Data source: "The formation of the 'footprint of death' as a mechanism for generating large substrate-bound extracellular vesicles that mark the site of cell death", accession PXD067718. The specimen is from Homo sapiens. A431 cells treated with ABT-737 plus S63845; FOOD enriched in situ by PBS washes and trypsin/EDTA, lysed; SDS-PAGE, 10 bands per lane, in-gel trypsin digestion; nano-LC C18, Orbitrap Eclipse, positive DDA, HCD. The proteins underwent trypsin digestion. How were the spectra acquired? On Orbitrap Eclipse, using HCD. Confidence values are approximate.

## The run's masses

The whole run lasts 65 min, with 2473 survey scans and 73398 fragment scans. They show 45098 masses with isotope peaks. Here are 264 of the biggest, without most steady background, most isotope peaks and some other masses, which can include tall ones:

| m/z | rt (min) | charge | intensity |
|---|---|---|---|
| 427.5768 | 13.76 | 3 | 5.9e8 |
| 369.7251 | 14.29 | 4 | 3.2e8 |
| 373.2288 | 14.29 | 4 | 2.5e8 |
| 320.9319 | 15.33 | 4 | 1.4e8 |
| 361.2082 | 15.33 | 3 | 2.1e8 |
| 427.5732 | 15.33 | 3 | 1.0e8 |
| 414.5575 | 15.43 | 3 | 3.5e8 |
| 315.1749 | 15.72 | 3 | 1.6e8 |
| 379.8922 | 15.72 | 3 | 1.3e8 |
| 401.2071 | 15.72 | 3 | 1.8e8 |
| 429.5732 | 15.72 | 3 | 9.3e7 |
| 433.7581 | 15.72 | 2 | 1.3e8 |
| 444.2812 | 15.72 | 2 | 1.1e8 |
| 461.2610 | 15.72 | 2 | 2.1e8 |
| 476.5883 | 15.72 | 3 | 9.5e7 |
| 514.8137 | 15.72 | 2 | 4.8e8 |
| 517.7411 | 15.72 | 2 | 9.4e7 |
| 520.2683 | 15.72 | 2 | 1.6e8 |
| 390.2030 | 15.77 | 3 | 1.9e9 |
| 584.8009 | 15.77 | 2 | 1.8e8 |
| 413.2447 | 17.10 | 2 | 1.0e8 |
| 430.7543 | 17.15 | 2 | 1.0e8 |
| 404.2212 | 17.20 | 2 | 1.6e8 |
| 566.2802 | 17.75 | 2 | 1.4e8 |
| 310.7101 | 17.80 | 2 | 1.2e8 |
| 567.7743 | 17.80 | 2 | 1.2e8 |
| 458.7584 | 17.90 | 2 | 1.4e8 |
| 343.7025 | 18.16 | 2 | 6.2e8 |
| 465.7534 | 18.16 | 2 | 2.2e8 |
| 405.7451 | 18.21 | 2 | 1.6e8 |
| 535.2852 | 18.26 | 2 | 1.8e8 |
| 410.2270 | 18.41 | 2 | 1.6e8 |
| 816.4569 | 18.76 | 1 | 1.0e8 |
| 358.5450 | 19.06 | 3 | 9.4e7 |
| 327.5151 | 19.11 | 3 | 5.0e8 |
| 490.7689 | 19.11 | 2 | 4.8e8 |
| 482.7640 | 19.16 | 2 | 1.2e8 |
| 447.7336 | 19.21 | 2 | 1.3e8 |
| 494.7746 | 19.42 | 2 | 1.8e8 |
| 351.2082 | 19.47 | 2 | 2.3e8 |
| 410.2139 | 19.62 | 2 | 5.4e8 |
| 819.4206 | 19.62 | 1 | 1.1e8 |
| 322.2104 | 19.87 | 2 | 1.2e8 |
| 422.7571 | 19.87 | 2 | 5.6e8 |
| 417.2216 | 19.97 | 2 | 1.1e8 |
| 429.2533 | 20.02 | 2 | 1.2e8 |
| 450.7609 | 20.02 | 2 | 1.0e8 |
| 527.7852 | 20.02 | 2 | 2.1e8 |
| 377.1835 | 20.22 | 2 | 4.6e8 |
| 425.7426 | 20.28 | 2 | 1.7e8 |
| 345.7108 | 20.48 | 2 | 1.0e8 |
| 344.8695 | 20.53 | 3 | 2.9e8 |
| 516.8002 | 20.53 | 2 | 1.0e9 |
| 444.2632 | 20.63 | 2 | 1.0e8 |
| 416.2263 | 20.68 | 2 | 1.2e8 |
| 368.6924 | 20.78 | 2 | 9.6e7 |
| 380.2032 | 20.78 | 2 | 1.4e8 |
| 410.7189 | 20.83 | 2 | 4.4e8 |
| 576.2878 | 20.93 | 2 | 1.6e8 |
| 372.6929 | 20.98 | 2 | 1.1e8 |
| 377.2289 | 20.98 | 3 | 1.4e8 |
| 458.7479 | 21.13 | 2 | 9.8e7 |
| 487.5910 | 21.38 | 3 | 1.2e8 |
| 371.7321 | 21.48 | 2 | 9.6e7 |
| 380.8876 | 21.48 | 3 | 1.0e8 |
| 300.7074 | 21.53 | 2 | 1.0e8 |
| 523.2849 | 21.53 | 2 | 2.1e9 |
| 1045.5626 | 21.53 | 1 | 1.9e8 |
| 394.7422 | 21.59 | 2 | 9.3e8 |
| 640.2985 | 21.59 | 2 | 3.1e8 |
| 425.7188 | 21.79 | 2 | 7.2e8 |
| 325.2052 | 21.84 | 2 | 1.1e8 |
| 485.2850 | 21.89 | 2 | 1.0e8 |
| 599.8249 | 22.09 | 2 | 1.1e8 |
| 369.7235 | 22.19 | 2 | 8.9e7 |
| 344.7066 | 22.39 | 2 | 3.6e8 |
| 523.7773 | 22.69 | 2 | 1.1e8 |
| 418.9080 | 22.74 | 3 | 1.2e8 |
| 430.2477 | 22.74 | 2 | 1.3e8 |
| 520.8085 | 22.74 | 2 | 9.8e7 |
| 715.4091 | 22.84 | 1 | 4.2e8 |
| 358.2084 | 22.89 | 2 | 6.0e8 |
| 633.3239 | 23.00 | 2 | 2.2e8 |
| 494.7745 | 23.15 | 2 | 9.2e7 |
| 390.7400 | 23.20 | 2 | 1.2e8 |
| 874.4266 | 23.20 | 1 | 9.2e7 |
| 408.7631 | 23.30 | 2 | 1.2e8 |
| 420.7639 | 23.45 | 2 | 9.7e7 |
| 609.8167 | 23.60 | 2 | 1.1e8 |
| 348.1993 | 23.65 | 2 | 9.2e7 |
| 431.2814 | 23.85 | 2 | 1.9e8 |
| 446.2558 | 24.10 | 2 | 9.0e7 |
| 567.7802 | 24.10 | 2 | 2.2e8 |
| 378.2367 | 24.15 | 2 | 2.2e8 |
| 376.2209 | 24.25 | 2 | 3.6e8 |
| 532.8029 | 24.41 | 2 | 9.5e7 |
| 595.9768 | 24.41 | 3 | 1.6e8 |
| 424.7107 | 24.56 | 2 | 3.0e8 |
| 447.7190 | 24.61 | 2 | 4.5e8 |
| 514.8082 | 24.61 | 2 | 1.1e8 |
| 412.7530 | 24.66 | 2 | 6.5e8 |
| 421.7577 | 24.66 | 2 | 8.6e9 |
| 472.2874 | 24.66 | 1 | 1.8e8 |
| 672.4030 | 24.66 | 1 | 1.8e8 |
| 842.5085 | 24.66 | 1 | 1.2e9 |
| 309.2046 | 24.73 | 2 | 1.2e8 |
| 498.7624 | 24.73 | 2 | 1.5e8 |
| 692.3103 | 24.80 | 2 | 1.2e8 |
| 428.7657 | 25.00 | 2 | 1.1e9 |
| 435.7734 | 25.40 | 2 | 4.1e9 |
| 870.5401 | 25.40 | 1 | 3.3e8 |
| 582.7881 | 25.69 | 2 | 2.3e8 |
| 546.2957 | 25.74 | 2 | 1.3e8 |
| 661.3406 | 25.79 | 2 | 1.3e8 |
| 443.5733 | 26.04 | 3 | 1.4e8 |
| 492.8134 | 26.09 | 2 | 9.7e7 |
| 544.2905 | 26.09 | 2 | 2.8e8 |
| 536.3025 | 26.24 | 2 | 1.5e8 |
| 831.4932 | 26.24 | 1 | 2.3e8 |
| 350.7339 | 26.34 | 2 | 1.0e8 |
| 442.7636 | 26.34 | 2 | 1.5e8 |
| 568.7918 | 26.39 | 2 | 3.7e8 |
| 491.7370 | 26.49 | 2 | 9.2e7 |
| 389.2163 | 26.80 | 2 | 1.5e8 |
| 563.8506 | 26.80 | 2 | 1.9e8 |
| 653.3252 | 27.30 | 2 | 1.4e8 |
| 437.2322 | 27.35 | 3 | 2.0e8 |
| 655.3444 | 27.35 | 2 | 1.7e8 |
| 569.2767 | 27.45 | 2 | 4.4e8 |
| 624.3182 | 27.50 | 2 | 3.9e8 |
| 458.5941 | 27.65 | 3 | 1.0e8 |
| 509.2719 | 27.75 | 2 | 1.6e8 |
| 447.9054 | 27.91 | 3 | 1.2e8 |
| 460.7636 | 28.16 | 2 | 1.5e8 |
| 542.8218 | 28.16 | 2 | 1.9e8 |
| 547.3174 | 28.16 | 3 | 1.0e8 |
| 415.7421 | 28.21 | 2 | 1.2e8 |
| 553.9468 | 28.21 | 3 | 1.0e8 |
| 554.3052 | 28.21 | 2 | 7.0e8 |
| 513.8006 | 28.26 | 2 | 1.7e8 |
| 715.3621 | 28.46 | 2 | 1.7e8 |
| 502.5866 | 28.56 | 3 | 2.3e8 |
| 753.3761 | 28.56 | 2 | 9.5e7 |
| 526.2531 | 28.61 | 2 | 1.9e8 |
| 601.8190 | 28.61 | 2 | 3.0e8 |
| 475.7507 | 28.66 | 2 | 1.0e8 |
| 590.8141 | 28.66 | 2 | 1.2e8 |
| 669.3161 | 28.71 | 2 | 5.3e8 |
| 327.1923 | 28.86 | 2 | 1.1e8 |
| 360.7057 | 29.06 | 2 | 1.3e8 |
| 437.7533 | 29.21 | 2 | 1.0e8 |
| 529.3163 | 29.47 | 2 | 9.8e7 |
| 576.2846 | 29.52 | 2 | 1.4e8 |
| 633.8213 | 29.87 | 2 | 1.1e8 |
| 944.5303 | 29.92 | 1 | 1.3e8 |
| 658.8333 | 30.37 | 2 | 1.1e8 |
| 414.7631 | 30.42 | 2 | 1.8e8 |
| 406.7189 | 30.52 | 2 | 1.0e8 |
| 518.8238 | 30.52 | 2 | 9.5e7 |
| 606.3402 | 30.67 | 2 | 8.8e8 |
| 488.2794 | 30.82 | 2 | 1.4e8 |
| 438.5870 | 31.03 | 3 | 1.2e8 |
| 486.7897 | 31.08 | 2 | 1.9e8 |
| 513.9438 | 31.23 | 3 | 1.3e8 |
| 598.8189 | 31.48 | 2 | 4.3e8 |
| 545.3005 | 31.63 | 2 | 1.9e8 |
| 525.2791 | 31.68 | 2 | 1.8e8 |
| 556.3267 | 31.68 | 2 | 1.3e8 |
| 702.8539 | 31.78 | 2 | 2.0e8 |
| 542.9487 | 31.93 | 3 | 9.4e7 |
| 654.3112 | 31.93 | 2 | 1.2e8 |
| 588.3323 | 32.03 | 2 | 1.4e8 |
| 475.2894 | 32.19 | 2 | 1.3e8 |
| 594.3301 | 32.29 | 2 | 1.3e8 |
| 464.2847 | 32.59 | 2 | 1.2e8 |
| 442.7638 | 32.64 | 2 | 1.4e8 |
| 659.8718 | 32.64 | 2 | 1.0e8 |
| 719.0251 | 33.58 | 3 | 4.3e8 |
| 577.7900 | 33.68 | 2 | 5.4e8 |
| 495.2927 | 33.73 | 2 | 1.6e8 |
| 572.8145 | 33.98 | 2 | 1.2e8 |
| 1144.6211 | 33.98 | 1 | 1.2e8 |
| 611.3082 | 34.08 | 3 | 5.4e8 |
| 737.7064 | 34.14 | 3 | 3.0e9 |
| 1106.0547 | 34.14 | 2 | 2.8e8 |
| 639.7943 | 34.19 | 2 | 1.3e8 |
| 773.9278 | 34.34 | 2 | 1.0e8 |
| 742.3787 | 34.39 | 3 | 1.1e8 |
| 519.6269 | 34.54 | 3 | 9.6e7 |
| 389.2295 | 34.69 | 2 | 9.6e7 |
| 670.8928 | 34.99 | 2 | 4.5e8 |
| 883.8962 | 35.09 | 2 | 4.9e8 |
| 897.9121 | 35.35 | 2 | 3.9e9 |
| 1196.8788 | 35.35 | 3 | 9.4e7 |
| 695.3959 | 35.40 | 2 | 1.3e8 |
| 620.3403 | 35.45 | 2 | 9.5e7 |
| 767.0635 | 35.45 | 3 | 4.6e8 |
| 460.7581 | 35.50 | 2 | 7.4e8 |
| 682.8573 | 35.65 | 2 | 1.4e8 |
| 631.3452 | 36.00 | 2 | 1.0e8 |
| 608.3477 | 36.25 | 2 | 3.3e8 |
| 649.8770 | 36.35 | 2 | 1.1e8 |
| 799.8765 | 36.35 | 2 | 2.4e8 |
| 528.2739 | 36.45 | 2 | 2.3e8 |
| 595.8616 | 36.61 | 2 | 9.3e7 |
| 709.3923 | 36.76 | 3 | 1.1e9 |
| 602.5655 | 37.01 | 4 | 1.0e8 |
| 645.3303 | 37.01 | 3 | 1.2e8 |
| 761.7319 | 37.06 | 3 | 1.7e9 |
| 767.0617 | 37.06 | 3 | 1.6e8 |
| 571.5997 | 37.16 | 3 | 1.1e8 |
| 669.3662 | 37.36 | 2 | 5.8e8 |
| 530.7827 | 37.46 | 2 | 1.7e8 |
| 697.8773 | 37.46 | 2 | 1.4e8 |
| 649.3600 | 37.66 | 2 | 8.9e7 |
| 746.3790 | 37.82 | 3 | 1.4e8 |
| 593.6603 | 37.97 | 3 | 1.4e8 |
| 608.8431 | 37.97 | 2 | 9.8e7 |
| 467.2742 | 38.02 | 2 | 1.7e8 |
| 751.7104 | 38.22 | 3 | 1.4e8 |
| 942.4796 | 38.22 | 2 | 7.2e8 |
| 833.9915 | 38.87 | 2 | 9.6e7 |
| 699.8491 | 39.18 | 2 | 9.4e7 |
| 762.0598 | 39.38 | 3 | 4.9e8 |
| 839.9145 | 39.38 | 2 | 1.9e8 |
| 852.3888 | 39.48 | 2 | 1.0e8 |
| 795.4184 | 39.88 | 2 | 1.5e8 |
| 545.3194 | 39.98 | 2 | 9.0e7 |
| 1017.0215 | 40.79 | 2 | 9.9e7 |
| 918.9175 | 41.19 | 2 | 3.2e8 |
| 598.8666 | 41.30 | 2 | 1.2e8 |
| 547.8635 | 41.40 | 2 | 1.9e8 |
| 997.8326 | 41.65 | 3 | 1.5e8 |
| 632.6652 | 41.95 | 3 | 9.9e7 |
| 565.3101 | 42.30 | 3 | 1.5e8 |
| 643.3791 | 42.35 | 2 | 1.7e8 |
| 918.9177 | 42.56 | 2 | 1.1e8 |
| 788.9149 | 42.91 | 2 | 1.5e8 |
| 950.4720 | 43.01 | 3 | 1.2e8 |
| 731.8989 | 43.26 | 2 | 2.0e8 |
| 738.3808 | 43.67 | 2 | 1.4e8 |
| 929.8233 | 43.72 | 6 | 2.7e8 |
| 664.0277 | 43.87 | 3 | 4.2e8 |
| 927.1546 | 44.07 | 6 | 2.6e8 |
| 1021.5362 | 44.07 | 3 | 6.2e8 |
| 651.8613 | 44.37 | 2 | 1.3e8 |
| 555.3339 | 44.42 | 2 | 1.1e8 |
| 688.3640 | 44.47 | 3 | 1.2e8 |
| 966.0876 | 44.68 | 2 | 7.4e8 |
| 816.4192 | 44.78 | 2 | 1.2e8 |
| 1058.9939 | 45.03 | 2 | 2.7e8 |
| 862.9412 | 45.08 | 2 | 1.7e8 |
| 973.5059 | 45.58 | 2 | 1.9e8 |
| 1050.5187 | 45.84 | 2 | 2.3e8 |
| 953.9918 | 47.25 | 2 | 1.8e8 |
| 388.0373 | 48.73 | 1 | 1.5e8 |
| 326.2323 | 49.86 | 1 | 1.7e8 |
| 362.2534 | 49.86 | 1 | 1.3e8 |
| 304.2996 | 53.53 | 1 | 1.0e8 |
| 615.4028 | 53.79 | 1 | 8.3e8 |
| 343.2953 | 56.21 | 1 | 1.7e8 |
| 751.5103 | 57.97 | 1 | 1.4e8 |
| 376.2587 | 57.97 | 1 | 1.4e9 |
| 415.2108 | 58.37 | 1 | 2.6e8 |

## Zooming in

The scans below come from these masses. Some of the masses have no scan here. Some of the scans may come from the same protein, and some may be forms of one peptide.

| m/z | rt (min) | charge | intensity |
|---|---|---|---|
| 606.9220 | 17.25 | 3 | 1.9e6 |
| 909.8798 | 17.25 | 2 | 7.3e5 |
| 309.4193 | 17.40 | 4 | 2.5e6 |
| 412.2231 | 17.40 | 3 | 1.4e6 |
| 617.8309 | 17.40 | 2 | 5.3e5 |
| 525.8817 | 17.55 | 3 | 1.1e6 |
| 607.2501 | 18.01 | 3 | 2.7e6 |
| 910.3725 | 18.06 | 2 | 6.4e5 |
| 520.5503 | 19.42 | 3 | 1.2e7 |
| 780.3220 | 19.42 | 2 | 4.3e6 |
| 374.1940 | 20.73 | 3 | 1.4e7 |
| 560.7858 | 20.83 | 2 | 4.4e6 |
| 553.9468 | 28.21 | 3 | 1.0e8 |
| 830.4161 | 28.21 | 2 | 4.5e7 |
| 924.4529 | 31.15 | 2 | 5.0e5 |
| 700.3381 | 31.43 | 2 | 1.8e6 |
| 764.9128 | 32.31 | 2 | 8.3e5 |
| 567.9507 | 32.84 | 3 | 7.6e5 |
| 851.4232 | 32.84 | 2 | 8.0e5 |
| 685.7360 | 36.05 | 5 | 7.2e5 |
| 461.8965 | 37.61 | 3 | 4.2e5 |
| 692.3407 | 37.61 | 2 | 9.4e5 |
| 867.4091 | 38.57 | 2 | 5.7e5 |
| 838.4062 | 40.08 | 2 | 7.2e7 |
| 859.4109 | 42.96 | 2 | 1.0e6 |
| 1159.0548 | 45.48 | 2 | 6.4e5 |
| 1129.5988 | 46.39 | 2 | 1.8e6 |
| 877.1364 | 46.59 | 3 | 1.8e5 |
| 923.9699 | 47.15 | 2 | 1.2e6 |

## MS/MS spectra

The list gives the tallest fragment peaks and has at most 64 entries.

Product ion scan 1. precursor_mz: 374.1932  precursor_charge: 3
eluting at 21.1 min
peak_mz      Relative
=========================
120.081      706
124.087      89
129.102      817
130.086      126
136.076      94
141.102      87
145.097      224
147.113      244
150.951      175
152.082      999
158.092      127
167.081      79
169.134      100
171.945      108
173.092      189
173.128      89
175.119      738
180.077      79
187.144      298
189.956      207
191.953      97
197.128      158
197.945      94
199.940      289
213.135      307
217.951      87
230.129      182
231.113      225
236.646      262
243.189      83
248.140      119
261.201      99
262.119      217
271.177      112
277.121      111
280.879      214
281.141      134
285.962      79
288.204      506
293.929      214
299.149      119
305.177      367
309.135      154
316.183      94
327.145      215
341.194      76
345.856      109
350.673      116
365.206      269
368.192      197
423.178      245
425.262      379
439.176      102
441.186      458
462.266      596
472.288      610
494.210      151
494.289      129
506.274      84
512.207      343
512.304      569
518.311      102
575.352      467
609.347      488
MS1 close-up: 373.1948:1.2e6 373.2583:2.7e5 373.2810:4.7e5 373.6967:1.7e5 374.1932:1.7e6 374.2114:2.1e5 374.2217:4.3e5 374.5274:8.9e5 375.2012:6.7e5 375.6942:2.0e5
Identified fragments: a1 = 152.082, y1 = 175.119, Imm-F = 120.081, y2 = 288.204, y5 = 609.347, b3 = 441.186, y3 = 425.262, y5^2+ = 305.177, y3^2+ = 213.135, b3-H2O = 423.178, int FN = 262.119, b2 = 327.145, p-H2O^3+ = 368.192, b2-H2O = 309.135, b4-H2O = 494.210, y4-H2O = 494.289, y1-NH3 = 158.092, y4-NH3^2+ = 248.140, a2 = 299.149, y2-NH3 = 271.177, b1 = 180.077
Best match: [Acetyl]-HFNAPSHIR
Match confidence: 90%

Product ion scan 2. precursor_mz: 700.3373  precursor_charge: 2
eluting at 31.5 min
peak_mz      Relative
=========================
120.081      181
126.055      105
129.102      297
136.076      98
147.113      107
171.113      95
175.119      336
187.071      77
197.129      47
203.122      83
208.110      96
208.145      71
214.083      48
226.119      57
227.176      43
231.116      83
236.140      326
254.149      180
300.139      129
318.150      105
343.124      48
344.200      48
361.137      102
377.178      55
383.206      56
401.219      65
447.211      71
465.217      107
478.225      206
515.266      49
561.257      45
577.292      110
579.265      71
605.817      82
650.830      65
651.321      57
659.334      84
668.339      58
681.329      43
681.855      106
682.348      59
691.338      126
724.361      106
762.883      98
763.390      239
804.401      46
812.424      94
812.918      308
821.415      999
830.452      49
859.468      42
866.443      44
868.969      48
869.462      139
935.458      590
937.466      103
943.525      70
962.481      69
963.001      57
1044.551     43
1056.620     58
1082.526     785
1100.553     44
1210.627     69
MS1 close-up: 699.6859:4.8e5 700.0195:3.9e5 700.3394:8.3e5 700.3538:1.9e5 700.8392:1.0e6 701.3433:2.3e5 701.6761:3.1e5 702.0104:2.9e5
Identified fragments: y7 = 821.415, y9 = 1082.526, y8 = 935.458, y1 = 175.119, y4 = 478.225, Imm-F = 120.081, b2-CH4SO = 254.149, b2-H2O = 300.139, p-H2O^2+ = 691.338, y5 = 577.292, b3 = 465.217, y6 = 724.361, b2 = 318.150, y10^2+ = 605.817, b4 = 579.265, y10 = 1210.627, b3-CH4SO = 401.219, p-CH4SO^2+ = 668.339, y3 = 377.178
Best match: [Acetyl]-M[Oxidation]KFNPFVTSDR
Match confidence: 99%

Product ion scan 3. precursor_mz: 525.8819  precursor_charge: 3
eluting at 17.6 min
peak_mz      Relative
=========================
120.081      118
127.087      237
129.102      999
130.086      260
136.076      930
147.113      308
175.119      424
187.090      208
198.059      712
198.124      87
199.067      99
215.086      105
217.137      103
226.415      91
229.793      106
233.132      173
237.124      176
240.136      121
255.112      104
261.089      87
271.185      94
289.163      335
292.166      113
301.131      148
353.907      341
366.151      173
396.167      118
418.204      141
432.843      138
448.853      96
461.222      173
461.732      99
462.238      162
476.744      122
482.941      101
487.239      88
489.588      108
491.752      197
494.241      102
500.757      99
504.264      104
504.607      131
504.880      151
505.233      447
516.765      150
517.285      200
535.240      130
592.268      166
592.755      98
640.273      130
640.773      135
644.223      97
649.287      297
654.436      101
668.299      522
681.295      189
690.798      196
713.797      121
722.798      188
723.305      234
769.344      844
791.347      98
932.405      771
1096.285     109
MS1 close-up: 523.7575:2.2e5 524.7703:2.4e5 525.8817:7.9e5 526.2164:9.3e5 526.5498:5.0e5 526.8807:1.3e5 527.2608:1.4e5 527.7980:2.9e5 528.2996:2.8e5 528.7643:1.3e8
Identified fragments: Imm-Y = 136.076, y6 = 769.344, y7 = 932.405, y5 = 668.299, y4 = 505.233, y1 = 175.119, y2 = 289.163, y11^2+ = 649.287, y12^2+ iso1 = 723.305, y12-CH4SO^2+ = 690.798, y12^2+ = 722.798, int NGGH = 366.151, y10^2+ = 592.268, int HY = 301.131, y3 = 418.204, y11-NH3^2+ = 640.773, y8^2+ = 535.240, y11-H2O^2+ = 640.273, y12-H2O^2+ = 713.797, b2-CH4SO = 215.086, b6 = 644.223
Best match: MM[Oxidation]NGGHYTYSENR
Match confidence: 80%
Alternatives: M[Oxidation]MNGGHYTYSENR (confidence 15%)

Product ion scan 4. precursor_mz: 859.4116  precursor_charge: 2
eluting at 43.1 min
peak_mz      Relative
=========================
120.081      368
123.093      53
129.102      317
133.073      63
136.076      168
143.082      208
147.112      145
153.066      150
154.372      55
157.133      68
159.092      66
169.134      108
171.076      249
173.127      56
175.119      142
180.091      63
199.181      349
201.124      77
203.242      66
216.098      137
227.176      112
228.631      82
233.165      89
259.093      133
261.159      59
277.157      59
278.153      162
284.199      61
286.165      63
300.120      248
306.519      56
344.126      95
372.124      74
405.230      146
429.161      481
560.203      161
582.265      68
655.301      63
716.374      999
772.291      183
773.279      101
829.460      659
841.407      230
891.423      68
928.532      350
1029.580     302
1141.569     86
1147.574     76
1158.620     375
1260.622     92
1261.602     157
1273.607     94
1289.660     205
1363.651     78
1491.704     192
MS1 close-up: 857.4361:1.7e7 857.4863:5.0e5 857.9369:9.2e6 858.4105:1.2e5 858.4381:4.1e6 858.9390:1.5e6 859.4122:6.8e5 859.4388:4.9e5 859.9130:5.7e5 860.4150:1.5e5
Identified fragments: y6 = 716.374, y7 = 829.460, b4 = 429.161, y10 = 1158.620, y8 = 928.532, y9 = 1029.580, b2 = 171.076, b3 = 300.120, a2 = 143.082, y11 = 1289.660, b5 = 560.203, b2-H2O = 153.066, y3 = 405.230, y1 = 175.119, int EE = 259.093, int TV = 201.124, int TV-CO = 173.127
Best match: [Acetyl]-GAEEMETVIPVDVMR
Match confidence: 90%

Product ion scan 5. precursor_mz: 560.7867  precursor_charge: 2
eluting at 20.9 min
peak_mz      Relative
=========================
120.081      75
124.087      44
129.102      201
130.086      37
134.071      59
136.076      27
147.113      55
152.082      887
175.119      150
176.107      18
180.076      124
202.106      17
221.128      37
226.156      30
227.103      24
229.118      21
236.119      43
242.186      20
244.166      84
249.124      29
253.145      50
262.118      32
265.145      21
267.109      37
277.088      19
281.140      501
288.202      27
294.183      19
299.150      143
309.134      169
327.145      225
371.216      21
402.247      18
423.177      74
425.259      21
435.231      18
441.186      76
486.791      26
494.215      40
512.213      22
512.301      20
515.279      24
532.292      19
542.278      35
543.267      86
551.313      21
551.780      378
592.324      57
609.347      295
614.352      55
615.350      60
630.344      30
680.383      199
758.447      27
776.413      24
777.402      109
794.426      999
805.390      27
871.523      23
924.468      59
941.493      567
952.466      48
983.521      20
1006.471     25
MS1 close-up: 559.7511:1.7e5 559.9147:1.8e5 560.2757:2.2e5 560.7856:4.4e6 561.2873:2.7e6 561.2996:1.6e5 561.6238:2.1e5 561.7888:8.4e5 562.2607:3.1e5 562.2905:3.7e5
Same neutral mass as scan 1, in a different charge state and at about the same time. The peaks in common include scan 1's b1, b2, b3, y1, y2, y3 and y5.
Identified fragments: y7 = 794.426, a1 = 152.082, y8 = 941.493, p-H2O^2+ = 551.780, y5 = 609.347, b2 = 327.145, y6 = 680.383, b2-H2O = 309.134, y1 = 175.119, a2 = 299.150, b1 = 180.076, y7-NH3 = 777.402, b3 = 441.186, Imm-F = 120.081, b3-H2O = 423.177, y8-NH3 = 924.468, y5-NH3 = 592.324, b4-H2O = 494.215, int FN = 262.118, y2 = 288.202, y7-H2O = 776.413, y3 = 425.259
Best match: [Acetyl]-HFNAPSHIR
Match confidence: 85%
Alternatives: something unlisted (confidence 15%)

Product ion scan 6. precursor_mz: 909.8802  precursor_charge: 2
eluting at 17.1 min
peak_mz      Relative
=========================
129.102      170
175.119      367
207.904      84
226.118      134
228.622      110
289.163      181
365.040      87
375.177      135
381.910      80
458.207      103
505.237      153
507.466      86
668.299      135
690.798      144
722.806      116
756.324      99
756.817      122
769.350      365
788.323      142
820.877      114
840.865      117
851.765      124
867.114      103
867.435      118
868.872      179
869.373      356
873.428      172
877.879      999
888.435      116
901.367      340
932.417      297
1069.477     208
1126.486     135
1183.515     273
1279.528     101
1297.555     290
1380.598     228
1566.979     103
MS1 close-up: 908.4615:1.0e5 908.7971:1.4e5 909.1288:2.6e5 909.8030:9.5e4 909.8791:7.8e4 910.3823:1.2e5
Identified fragments: p-CH4SO^2+ = 877.879, y1 = 175.119, y6 = 769.350, p-NH3^2+ = 901.367, y7 = 932.417, y11 = 1297.555, y10 = 1183.515, y12-CH4SO = 1380.598, y8 = 1069.477, y2 = 289.163, y4 = 505.237, y12-CH4SO^2+ = 690.798, y13^2+ = 788.323, y5 = 668.299, b3 = 375.177, y9 = 1126.486, b2-H2O = 226.118, y12^2+ = 722.806, b4-CH4SO = 458.207, y11-H2O = 1279.528, y13-CH4SO^2+ = 756.324
Best match: DKMM[Oxidation]NGGHYTYSENR
Match confidence: 98%

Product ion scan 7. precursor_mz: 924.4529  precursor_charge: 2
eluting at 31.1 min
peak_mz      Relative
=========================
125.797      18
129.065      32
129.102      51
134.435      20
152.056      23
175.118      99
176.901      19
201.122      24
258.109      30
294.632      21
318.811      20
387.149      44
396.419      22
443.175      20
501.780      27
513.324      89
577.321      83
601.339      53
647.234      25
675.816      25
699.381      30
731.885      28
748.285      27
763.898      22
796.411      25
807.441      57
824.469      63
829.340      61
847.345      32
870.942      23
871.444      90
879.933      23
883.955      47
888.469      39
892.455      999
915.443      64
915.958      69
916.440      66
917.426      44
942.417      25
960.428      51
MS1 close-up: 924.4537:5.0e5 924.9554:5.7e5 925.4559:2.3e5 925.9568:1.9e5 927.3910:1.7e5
Identified fragments: p-CH4SO^2+ = 892.455, y1 = 175.118, y7-NH3 = 871.444, y4-CH4SO = 513.324, y4 = 577.321, p-H2O^2+ = 915.443, y7-CH4SO = 824.469, b8-H2O = 829.340, y10^2+ = 601.339, b9 = 960.428, b4 = 387.149, y7 = 888.469, b8 = 847.345, b2 = 129.065, b3 = 258.109, b7 = 748.285, b6 = 647.234, b9-H2O = 942.417
Best match: GAEEMETVIPVDVM[Oxidation]RR
Match confidence: 99%

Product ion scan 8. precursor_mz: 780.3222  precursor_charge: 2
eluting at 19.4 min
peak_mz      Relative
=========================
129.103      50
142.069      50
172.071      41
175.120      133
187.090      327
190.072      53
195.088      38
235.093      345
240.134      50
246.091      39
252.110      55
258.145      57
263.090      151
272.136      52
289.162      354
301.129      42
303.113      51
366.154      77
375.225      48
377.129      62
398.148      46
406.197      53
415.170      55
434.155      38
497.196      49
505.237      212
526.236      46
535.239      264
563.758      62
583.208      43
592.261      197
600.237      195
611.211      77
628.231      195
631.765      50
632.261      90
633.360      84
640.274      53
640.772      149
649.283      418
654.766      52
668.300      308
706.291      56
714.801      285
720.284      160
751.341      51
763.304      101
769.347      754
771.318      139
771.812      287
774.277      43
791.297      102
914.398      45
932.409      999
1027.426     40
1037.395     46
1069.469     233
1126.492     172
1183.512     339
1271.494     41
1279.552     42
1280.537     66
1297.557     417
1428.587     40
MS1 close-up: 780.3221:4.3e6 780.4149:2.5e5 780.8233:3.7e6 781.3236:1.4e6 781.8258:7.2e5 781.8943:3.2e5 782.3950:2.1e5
Against scan 6, this peptide measures about 259.12 Da lighter. Recurring here: scan 6's y4, y5, y6, y7, y8, y9, y10 and y11.
Identified fragments: y7 = 932.409, y6 = 769.347, y11^2+ = 649.283, y11 = 1297.557, y2 = 289.162, a2 = 235.093, y10 = 1183.512, y5 = 668.300, p-NH3^2+ = 771.812, y12^2+ = 714.801, y8^2+ = 535.239, y8 = 1069.469, y4 = 505.237, y10^2+ = 592.261, b6 = 628.231, a6 = 600.237, y9 = 1126.492, b2 = 263.090, y11-NH3^2+ = 640.772, p-H2O^2+ = 771.318, y1 = 175.120, b7 = 791.297, a7 = 763.304, b6-NH3 = 611.211, int NGGH = 366.154, y11-NH3 = 1280.537, b3 = 377.129, y12-NH3^2+ = 706.291, int GGHY = 415.170, int GGH = 252.110, y11-H2O^2+ = 640.274, y2-NH3 = 272.136, y6-H2O = 751.341, int MNG = 303.113, b9-H2O = 1037.395, y8-H2O^2+ = 526.236, y7-H2O = 914.398, b7-NH3 = 774.277, int HY = 301.129, y11-H2O = 1279.552, int NG = 172.071, b11 = 1271.494, y12 = 1428.587, int MN = 246.091, int GH = 195.088, b4 = 434.155
Best match: MMNGGHYTYSENR
Match confidence: 99%

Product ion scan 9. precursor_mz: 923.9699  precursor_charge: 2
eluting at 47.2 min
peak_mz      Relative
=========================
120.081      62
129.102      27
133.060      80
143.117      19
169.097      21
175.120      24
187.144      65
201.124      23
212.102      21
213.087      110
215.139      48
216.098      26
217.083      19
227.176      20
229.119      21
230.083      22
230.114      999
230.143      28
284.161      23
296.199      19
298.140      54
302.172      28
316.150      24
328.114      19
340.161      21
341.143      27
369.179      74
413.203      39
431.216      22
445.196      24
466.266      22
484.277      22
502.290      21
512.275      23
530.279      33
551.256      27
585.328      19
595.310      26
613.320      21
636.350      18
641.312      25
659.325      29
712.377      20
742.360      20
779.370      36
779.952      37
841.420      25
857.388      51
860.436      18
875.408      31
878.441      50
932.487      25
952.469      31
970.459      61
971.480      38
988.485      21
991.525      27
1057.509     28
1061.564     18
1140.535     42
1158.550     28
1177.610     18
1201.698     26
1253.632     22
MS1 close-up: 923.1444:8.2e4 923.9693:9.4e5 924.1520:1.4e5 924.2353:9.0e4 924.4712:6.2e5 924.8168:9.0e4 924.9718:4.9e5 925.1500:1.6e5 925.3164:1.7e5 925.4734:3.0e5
Identified fragments: y2 = 230.114, y2-NH3 = 213.087, y1 = 133.060, a2 = 187.144, b9-H2O = 970.459, int SEV-H2O = 298.140, b8-H2O = 857.388, b2 = 215.139, b4-H2O = 413.203, b5 = 530.279, b8 = 875.408, b6 = 659.325, b3 = 302.172, b10-H2O = 1057.509, b11-H2O = 1158.550, y3-NH3 = 341.143, int SQ = 216.098, b6-H2O = 641.312, int SEV = 316.150, y4 = 445.196, b5-H2O = 512.275, int LS = 201.124, b3-H2O = 284.161, b4 = 431.216, int EV = 229.119, y3-H2O = 340.161, a5 = 502.290, b9 = 988.485, y2-H2O = 212.102, int LI = 227.176, int SE = 217.083
Best match: TLSEVEESISTLISQPN
Match confidence: 99%

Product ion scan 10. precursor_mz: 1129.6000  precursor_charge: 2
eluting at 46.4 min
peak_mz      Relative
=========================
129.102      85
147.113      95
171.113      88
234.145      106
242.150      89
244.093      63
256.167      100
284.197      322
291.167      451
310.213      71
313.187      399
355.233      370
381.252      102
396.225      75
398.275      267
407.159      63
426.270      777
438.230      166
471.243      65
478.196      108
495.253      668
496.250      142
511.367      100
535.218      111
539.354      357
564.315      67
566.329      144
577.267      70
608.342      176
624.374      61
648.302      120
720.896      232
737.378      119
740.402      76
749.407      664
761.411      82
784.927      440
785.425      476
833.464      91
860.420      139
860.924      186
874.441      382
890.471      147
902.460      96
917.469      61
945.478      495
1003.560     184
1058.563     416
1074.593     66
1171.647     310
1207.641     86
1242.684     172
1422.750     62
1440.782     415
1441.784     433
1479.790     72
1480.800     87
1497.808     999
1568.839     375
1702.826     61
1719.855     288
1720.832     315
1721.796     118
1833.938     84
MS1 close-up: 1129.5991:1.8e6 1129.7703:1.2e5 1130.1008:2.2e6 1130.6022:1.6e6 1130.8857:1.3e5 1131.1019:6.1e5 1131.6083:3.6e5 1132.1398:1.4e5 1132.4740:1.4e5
Identified fragments: y15 = 1497.808, b5 = 426.270, y5 = 495.253, y15^2+ = 749.407, y9 = 945.478, y16^2+ iso1 = 785.425, y3 = 291.167, y16^2+ = 784.927, y14 iso1 = 1441.784, y10 = 1058.563, y14 = 1440.782, y8 = 874.441, y16 = 1568.839, b4 = 355.233, b6 = 539.354, b3 = 284.197, y11 = 1171.647, a5 = 398.275, y14^2+ = 720.896, y17^2+ iso1 = 860.924, y6 = 608.342, y12 = 1242.684, y4 = 438.230, y17^2+ = 860.420, y7 = 737.378, y2 = 234.145, int IAA = 256.167, y1 = 147.113, b2 = 171.113, y15-H2O iso1 = 1480.800, y1-H2O = 129.102, b16^2+ = 761.411, y15-H2O^2+ = 740.402, y15-H2O = 1479.790, int AAIC[Trioxidation] = 407.159, y17-NH3 = 1702.826
Best match: GLIAAIC[Trioxidation]AGPTALLAHEIGFGSK
Match confidence: 90%

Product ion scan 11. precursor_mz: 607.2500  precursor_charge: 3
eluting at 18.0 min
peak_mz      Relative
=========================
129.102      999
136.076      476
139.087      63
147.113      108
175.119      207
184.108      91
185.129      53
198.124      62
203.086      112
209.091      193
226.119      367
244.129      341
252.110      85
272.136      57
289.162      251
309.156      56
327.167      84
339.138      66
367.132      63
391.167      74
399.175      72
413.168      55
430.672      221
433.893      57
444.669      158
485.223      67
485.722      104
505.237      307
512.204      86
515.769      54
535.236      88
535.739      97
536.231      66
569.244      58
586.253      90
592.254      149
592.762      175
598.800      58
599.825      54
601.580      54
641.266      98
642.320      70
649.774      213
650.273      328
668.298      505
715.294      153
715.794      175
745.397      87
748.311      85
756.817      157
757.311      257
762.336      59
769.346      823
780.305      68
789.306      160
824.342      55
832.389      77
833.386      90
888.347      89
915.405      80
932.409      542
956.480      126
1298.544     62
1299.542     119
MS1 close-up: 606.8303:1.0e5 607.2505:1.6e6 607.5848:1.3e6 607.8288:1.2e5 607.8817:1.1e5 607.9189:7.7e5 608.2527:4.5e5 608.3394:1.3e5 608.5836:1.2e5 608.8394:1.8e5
Against scan 6, this peptide measures about 0.98 Da heavier. Shared peaks include scan 6's y1, y2, y4, y5, y6 and y7. Shifted by that mass: scan 6's y11 to 1298.544.
Identified fragments: y6 = 769.346, y7 = 932.409, y5 = 668.298, Imm-Y = 136.076, b2-H2O = 226.119, b2 = 244.129, y11^2+ iso1 = 650.273, y4 = 505.237, y2 = 289.162, y11^2+ = 649.774, y1 = 175.119, y12^2+ iso1 = 715.794, b8^2+ = 444.669, y12^2+ = 715.294, y10^2+ = 592.254, y11-NH3^2+ = 641.266, y8^2+ iso1 = 535.739, y8^2+ = 535.236, int GGH = 252.110, b3-CH4SO = 327.167, b3 = 391.167, y13-NH3^2+ = 780.305, b7-H2O^2+ = 367.132, y11 = 1298.544, y2-NH3 = 272.136, p-NH3^3+ = 601.580
Best match: DKM[Oxidation]MN[Deamidated]GGHYTYSENR
Match confidence: 95%

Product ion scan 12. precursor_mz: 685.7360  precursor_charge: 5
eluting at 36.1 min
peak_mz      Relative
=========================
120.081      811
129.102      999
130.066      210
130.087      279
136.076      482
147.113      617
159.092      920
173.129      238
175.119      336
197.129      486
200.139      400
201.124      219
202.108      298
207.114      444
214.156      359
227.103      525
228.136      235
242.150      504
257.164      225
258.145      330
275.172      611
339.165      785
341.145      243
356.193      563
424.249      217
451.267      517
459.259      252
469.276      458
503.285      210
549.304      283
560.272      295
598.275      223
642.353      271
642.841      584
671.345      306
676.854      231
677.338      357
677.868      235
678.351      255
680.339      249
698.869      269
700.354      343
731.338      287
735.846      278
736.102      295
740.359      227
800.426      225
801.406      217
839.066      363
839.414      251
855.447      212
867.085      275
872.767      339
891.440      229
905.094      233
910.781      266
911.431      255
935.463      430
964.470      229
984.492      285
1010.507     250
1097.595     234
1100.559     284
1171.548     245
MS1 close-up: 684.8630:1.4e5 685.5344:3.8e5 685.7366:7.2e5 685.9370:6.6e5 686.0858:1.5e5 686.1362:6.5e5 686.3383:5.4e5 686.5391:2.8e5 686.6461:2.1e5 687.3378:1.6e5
Identified fragments: y1-H2O = 129.102, Imm-W = 159.092, b3-NH3 = 339.165, y1 = 147.113, y2 = 275.172, b3 = 356.193, b4-H2O = 451.267, b2 = 242.150, b4 = 469.276, a2 = 214.156, y2-NH3 = 258.145, y9^2+ = 549.304, y1-NH3 = 130.087, b6-NH3 = 678.351, int PEN = 341.145, y9 = 1097.595, y4 = 503.285
Best match: QLNLPENTDDWTKEDVNQWLESHKIDQK as its M+1 isotope
Match confidence: 85%
Alternatives: something unlisted (confidence 15%)

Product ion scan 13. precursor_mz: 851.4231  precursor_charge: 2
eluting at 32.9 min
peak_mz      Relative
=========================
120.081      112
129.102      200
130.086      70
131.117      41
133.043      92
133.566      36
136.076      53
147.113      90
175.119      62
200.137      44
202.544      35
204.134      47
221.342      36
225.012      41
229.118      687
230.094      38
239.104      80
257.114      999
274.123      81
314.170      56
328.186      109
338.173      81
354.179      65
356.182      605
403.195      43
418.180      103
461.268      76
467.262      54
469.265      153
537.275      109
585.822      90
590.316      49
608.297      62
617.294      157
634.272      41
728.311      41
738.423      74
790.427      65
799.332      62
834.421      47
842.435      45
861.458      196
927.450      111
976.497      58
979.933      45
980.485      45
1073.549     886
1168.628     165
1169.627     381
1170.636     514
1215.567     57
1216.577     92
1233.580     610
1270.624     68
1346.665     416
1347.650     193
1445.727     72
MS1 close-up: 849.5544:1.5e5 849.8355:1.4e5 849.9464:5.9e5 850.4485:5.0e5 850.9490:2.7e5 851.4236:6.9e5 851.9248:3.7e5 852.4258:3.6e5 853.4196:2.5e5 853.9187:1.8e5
Identified fragments: b2 = 257.114, y10 = 1073.549, a2 = 229.118, y11 = 1233.580, b3 = 356.182, y12 = 1346.665, y1-H2O = 129.102, y11^2+ = 617.294, b4 = 469.265, a3 = 328.186, y10^2+ = 537.275, Imm-C(cam) = 133.043, y1 = 147.113, int IC[Carbamidomethyl] = 274.123, b3-H2O = 338.173, b2-H2O = 239.104, y4 = 461.268, y13 = 1445.727, y1-NH3 = 130.086, y7 = 790.427, y9 = 976.497, y11-H2O = 1215.567, y5 = 590.316
Best match: [Acetyl]-DVVIC[Carbamidomethyl]PDASLEDAKK
Match confidence: 75%
Alternatives: something unlisted (confidence 25%)

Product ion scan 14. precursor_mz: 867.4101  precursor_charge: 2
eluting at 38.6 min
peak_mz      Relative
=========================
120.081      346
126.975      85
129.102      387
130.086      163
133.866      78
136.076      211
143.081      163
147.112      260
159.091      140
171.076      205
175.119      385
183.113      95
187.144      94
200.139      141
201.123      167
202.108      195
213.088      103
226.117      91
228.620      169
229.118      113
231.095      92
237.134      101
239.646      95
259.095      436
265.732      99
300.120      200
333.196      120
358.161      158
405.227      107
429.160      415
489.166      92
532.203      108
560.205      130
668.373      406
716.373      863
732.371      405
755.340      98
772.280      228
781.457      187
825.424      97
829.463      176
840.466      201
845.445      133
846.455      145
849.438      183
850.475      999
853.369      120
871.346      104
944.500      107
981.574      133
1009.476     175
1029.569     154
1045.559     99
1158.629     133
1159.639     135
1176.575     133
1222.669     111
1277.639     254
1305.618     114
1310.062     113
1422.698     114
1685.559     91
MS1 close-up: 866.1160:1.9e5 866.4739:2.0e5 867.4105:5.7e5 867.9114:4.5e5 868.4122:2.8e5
Compared with scan 4, this peptide measures about 16.00 Da heavier. Shared peaks include scan 4's b3, b4, y1, y3, y6, y7, y9 and y10.
Identified fragments: y6 = 716.373, b4 = 429.160, y1 = 175.119, b2 = 171.076, b3 = 300.120, y7 = 829.463, a2 = 143.081, y9 = 1029.569, y10 iso1 = 1159.639, y10 = 1158.629, y3 = 405.227
Best match: [Acetyl]-GAEEM[Oxidation]ETVIPVDVMR
Match confidence: 80%
Alternatives: [Acetyl]-GAEEMETVIPVDVM[Oxidation]R (confidence 5%); something unlisted (confidence 15%)

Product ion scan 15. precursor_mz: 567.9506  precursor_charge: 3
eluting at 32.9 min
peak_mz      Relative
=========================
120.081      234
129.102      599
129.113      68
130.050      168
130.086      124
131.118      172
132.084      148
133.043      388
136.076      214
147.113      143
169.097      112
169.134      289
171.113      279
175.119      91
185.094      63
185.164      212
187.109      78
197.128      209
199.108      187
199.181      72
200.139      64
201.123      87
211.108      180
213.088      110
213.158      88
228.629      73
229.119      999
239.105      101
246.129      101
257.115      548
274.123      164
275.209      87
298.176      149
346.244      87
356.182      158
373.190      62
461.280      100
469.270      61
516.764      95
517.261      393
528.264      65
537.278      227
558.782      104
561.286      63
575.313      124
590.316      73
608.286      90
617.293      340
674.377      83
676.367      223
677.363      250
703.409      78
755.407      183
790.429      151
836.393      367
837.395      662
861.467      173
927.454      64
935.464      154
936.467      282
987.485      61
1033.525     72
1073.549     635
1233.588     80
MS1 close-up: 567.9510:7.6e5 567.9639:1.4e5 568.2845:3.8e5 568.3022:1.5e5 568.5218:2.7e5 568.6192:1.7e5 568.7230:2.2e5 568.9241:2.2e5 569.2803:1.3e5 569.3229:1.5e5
Identified fragments: a2 = 229.119, y10 = 1073.549, y1-H2O = 129.102, b2 = 257.115, Imm-C(cam) = 133.043, y11^2+ = 617.293, y10^2+ = 537.278, y8 = 861.467, a1 = 130.050, b3 = 356.182, y7 = 790.429, y1 = 147.113, y1-NH3 = 130.086, b2-H2O = 239.105, y4 = 461.280, y11-H2O^2+ = 608.286, y2 = 275.209, y3 = 346.244, y11 = 1233.588, y6 = 703.409, y5 = 590.316, y10-H2O^2+ = 528.264, int VIC[Carbamidomethyl] = 373.190, b4 = 469.270
Best match: [Acetyl]-DVVIC[Carbamidomethyl]PDASLEDAKK
Match confidence: 70%
Alternatives: something unlisted (confidence 30%)

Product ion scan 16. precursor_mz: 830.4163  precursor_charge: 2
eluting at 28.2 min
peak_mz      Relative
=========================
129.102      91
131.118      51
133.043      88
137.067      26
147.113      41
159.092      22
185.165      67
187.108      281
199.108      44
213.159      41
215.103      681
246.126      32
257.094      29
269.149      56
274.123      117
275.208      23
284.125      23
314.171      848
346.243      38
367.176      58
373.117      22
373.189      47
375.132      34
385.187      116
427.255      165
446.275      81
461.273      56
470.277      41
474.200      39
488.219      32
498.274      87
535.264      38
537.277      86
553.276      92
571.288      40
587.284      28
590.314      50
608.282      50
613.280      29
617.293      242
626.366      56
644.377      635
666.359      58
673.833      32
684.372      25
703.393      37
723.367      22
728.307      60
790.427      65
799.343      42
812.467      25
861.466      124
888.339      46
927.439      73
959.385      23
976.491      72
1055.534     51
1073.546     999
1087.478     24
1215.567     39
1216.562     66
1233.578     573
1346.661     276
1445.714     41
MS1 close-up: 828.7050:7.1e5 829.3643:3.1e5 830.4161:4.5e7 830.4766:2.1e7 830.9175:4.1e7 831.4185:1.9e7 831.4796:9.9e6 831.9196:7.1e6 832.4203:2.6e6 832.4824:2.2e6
Identified fragments: y10 = 1073.546, b3 = 314.171, b2 = 215.103, y11 = 1233.578, a2 = 187.108, y12 = 1346.661, y11^2+ = 617.293, b4 = 427.255, y8 = 861.466, int IC[Carbamidomethyl] = 274.123, y1-H2O = 129.102, Imm-C(cam) = 133.043, y10^2+ = 537.277, y9 = 976.491, int VI-CO = 185.165, y7 = 790.427, y4 = 461.273, y10-H2O = 1055.534, y11-H2O^2+ = 608.282, y5 = 590.314, int VIC[Carbamidomethyl] = 373.189, y1 = 147.113, int VI = 213.159, y11-H2O = 1215.567, y3 = 346.243, y6 = 703.393, int IC[Carbamidomethyl]-CO = 246.126, y12^2+ = 673.833, int PDASLE = 613.280, b5 = 587.284, y2 = 275.208, int PDA = 284.125, y13^2+ = 723.367, int C[Carbamidomethyl]PD = 373.117
Best match: DVVIC[Carbamidomethyl]PDASLEDAKK
Match confidence: 99%

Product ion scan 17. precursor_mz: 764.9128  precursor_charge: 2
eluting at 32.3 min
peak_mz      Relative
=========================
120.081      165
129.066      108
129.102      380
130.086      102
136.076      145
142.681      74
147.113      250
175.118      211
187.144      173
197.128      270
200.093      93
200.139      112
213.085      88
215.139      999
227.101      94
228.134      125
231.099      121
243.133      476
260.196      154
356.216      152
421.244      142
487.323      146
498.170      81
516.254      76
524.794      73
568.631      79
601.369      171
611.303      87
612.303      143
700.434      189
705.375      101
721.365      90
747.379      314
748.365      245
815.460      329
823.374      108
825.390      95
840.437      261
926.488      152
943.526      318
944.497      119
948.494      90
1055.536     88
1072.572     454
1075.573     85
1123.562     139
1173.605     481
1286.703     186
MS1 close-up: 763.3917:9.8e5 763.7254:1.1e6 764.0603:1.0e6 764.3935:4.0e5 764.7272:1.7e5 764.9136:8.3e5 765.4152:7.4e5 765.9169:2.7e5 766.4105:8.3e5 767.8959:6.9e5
Identified fragments: a2 = 215.139, y11 = 1173.605, b2 = 243.133, y10 = 1072.572, y1-H2O = 129.102, y8 = 815.460, y9 = 943.526, y1 = 147.113, y7 = 700.434, y12 = 1286.703, y6 = 601.369, y2 = 260.196, y9-NH3 = 926.488, b3 = 356.216, y5 = 487.323, int GAV = 228.134, int TE = 231.099, int GA = 129.066, y1-NH3 = 130.086, int TE-H2O = 213.085, y10-NH3 = 1055.536
Best match: EILTEQDVNGAVLK
Match confidence: 99%

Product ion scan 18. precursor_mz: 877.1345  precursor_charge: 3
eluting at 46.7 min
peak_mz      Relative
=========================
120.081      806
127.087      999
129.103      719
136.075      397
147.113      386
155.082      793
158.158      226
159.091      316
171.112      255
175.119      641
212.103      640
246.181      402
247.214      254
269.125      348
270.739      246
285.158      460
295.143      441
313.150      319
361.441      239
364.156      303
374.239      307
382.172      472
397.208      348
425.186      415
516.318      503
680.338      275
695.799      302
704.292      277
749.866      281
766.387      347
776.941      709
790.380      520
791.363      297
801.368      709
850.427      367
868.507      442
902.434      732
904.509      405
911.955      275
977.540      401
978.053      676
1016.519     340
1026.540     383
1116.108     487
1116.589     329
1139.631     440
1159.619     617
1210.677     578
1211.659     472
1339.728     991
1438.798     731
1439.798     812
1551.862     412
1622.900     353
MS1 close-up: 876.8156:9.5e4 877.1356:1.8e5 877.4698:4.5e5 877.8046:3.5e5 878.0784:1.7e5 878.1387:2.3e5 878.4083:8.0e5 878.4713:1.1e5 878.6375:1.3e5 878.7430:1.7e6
Identified fragments: a2 = 127.087, y13 = 1339.728, y14 iso1 = 1439.798, Imm-F = 120.081, b2 = 155.082, y14 = 1438.798, y1-H2O = 129.103, b3 = 212.103, y12 = 1210.677, y5 = 516.318, b5-H2O = 382.172, y17^2+ = 868.507, b4-H2O = 295.143, y11 = 1139.631, y15 = 1551.862, y2 = 246.181, y19^2+ = 977.540, y1 = 147.113, y10 = 1026.540, y16 = 1622.900, b4 = 313.150, y3 = 374.239, int VA = 171.112
Best match: GPGTSFEFALAIVEALN[Ammonia-loss]GKEVAAQVK
Match confidence: 70%
Alternatives: something unlisted (confidence 30%)

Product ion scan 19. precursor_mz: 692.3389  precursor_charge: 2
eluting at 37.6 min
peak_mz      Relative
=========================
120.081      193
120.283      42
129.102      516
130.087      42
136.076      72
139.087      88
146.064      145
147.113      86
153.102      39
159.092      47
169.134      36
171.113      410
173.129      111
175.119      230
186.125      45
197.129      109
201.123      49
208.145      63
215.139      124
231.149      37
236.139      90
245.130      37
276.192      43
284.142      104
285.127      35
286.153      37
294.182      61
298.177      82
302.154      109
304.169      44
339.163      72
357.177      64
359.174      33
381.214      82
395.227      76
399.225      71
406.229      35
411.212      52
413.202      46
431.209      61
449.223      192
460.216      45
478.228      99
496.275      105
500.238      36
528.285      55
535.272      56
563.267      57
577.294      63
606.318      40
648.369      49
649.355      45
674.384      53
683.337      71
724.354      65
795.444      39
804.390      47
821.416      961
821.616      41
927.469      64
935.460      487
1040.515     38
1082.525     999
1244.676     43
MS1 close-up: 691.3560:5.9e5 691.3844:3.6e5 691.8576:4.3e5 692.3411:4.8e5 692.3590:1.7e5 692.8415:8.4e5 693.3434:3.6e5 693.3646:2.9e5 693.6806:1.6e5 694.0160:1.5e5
Relative to scan 2, this peptide measures about 16.00 Da lighter. The peaks in common include that scan's y1, y4, y5, y7, y8 and y9. Shifted by that mass: that scan's b2 to 302.154, b3 to 449.223, b4 to 563.267.
Identified fragments: y9 = 1082.525, y7 = 821.416, y8 = 935.460, y1 = 175.119, Imm-F = 120.081, b3 = 449.223, a1 = 146.064, int VT-CO = 173.129, b2 = 302.154, b2-H2O = 284.142, y4 = 478.228, p-H2O^2+ = 683.337, y5 = 577.294, b3-H2O = 431.209, b4 = 563.267, a4 = 535.272, y7^2+ = 411.212, int VT = 201.123, y7-NH3 = 804.390, y4-H2O = 460.216, int PF = 245.130, b2-NH3 = 285.127, int FNP = 359.174
Best match: [Acetyl]-MKFNPFVTSDR
Match confidence: 99%

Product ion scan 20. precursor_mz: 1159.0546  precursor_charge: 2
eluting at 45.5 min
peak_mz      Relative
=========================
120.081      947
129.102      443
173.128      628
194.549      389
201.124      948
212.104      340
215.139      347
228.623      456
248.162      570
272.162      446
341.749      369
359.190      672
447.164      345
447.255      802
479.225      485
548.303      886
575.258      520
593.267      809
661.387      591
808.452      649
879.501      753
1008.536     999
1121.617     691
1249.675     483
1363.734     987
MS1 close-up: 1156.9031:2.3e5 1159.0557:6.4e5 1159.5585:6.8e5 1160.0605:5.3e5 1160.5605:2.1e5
Identified fragments: y9 = 1008.536, y12 = 1363.734, b2 = 201.124, Imm-F = 120.081, y5 = 548.303, y4 = 447.255, y8 = 879.501, y10 = 1121.617, b4 = 359.190, y7 = 808.452, a2 = 173.128, y6 = 661.387, y2 = 248.162, y11 = 1249.675, b3 = 272.162, y1-H2O = 129.102, int LT = 215.139
Best match: SIASADM[Oxidation]DFNQLEAFLTAQTK
Match confidence: 99%

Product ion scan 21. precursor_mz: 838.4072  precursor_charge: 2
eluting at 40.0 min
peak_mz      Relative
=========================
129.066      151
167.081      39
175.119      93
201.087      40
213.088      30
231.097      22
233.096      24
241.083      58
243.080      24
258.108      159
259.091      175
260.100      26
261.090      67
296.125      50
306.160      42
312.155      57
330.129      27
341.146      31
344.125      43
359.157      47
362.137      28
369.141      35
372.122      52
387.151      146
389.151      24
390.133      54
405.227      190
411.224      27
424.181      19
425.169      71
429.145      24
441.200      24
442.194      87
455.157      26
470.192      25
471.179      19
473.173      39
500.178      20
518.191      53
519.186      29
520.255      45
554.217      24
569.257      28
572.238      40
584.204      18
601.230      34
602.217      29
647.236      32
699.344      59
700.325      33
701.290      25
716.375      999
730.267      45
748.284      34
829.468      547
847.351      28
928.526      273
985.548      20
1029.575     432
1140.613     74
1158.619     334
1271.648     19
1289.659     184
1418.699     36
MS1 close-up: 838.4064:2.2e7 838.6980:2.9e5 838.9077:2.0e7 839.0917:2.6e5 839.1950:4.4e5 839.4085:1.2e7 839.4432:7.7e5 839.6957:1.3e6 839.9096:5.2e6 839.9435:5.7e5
Compared with scan 4, this peptide measures about 42.01 Da lighter. Recurring here: scan 4's y1, y3, y6, y7, y8, y9, y10 and y11. Shifted by that mass: scan 4's b2 to 129.066, b3 to 258.108, b4 to 387.151, b5 to 518.191.
Identified fragments: y6 = 716.375, y7 = 829.468, y9 = 1029.575, y10 = 1158.619, y8 = 928.526, y3 = 405.227, y11 = 1289.659, int EE = 259.091, b3 = 258.108, b2 = 129.066, b4 = 387.151, y1 = 175.119, y10-H2O = 1140.613, int EM = 261.090, y6-NH3 = 699.344, int EE-H2O = 241.083, int PVD = 312.155, int EEM = 390.133, b5 = 518.191, int EEM-H2O = 372.122, a4 = 359.157, b7-H2O = 730.267, y4 = 520.255, int MET-H2O = 344.125, y2 = 306.160, int AE = 201.087, y12 = 1418.699, b4-H2O = 369.141, b7 = 748.284, b6 = 647.236, int ET-H2O = 213.088, int MET = 362.137, b8 = 847.351, int PVDV = 411.224, int AEE = 330.129, int EM-CO = 233.096, int EM-H2O = 243.080, int ET = 231.097, b5-H2O = 500.178, y11-H2O = 1271.648
Best match: GAEEMETVIPVDVMR
Match confidence: 99%

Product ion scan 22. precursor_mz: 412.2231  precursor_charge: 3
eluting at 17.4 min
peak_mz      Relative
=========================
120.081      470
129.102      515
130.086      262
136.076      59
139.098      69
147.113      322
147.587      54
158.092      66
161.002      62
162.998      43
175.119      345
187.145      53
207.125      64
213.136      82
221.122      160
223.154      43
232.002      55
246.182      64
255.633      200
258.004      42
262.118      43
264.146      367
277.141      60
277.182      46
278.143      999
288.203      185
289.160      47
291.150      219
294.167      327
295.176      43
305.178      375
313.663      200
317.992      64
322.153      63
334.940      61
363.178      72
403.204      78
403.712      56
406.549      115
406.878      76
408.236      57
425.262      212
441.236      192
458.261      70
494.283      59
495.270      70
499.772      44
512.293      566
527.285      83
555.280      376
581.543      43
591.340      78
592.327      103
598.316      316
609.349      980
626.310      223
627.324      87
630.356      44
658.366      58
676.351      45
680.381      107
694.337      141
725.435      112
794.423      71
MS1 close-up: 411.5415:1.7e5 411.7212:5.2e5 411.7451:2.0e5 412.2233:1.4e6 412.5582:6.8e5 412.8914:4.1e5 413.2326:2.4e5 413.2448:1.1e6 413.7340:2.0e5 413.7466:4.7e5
Relative to scan 5, this peptide measures about 114.09 Da heavier. The peaks in common include that scan's y1, y2, y3, y5, y6 and y7. Shifted by that mass: scan 5's b1 to 294.167 (b2 here), b2 to 441.236 (b3 here), b3 to 555.280 (b4 here).
Identified fragments: b4^2+ = 278.143, y5 = 609.349, y4 = 512.293, Imm-F = 120.081, b4 = 555.280, y5^2+ = 305.178, y1 = 175.119, b2 = 294.167, b5 = 626.310, y3 = 425.262, b5^2+ = 313.663, b3 = 441.236, y2 = 288.203, b3^2+ = 221.122, p-NH3^3+ = 406.549, y6 = 680.381, y5-NH3 = 592.327, a4 = 527.285, y3^2+ = 213.136, y5-H2O = 591.340, y7 = 794.423, y4-NH3 = 495.270, y1-NH3 = 158.092, int PSH = 322.153, b2-NH3 = 277.141, y4-H2O = 494.283, y3-NH3 = 408.236, b2^2+ = 147.587, int FN = 262.118
Best match: RHFNAPSHIR
Match confidence: 99%

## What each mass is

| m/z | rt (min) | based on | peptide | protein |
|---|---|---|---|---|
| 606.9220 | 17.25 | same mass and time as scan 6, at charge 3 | DKMM[Oxidation]NGGHYTYSENR | PARK7 |
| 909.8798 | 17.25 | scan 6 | DKMM[Oxidation]NGGHYTYSENR | PARK7 |
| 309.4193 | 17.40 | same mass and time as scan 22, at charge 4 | RHFNAPSHIR | RPL26 |
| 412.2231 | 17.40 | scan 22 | RHFNAPSHIR | RPL26 |
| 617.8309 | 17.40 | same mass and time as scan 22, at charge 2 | RHFNAPSHIR | RPL26 |
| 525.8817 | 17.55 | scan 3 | MM[Oxidation]NGGHYTYSENR (site uncertain) | PARK7 |
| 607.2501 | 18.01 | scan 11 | DKM[Oxidation]MN[Deamidated]GGHYTYSENR | PARK7 |
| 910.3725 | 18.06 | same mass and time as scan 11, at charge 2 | DKM[Oxidation]MN[Deamidated]GGHYTYSENR | PARK7 |
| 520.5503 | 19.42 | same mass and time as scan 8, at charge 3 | MMNGGHYTYSENR | PARK7 |
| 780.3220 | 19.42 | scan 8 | MMNGGHYTYSENR | PARK7 |
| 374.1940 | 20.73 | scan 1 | [Acetyl]-HFNAPSHIR | RPL26 |
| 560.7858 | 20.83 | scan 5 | [Acetyl]-HFNAPSHIR | RPL26 |
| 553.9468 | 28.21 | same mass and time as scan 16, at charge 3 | DVVIC[Carbamidomethyl]PDASLEDAKK | PARK7 |
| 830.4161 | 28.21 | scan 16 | DVVIC[Carbamidomethyl]PDASLEDAKK | PARK7 |
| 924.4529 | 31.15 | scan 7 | GAEEMETVIPVDVM[Oxidation]RR | PARK7 |
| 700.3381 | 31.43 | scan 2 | [Acetyl]-M[Oxidation]KFNPFVTSDR | RPL26 (or a close relative) |
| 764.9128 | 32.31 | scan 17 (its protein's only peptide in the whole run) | EILTEQDVNGAVLK | SAMD9 (rests on one peptide) |
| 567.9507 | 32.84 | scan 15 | [Acetyl]-DVVIC[Carbamidomethyl]PDASLEDAKK (uncertain) | PARK7, if the peptide is right |
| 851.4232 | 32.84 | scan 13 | [Acetyl]-DVVIC[Carbamidomethyl]PDASLEDAKK (uncertain) | PARK7, if the peptide is right |
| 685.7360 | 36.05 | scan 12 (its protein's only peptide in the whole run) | QLNLPENTDDWTKEDVNQWLESHKIDQK as its M+1 isotope | SAMD9 (rests on one peptide) |
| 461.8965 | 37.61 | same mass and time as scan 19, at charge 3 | [Acetyl]-MKFNPFVTSDR | RPL26 (or a close relative) |
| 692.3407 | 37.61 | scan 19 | [Acetyl]-MKFNPFVTSDR | RPL26 (or a close relative) |
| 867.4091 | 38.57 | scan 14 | [Acetyl]-GAEEM[Oxidation]ETVIPVDVMR (site uncertain) | PARK7 |
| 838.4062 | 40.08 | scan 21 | GAEEMETVIPVDVMR | PARK7 |
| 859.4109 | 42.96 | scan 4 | [Acetyl]-GAEEMETVIPVDVMR | PARK7 |
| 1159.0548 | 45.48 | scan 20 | SIASADM[Oxidation]DFNQLEAFLTAQTK | COMMD1 |
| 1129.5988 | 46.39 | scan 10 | GLIAAIC[Trioxidation]AGPTALLAHEIGFGSK | PARK7 |
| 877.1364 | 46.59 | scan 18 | GPGTSFEFALAIVEALN[Ammonia-loss]GKEVAAQVK (uncertain) | PARK7, if the peptide is right |
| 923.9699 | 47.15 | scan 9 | TLSEVEESISTLISQPN | COMMD1 |

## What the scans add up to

- Scans 1, 2, 5, 19 and 22: 3 peptides of Large ribosomal subunit protein uL24 (RPL26, P61254). These scans cover residues 1-11 and 17-26 of its 145 residues. 1 of the peptides could also come from a close relative.
- Scans 3, 4, 6, 7, 8, 10, 11, 14, 16 and 21: 6 peptides of Parkinson disease protein 7 (PARK7, Q99497). These scans cover residues 13-28, 49-63, 100-122 and 131-145 of its 189 residues. Scans 13, 15 and 18 may belong here too.
- Scans 9 and 20: 2 peptides of COMM domain-containing protein 1 (COMMD1, Q8N668). These scans cover residues 61-81 and 174-190 of its 190 residues.
- Scans 12 and 17: 2 peptides of Sterile alpha motif domain-containing protein 9 (SAMD9, Q5K651). These scans cover residues 4-31 and 34-47 of its 1589 residues.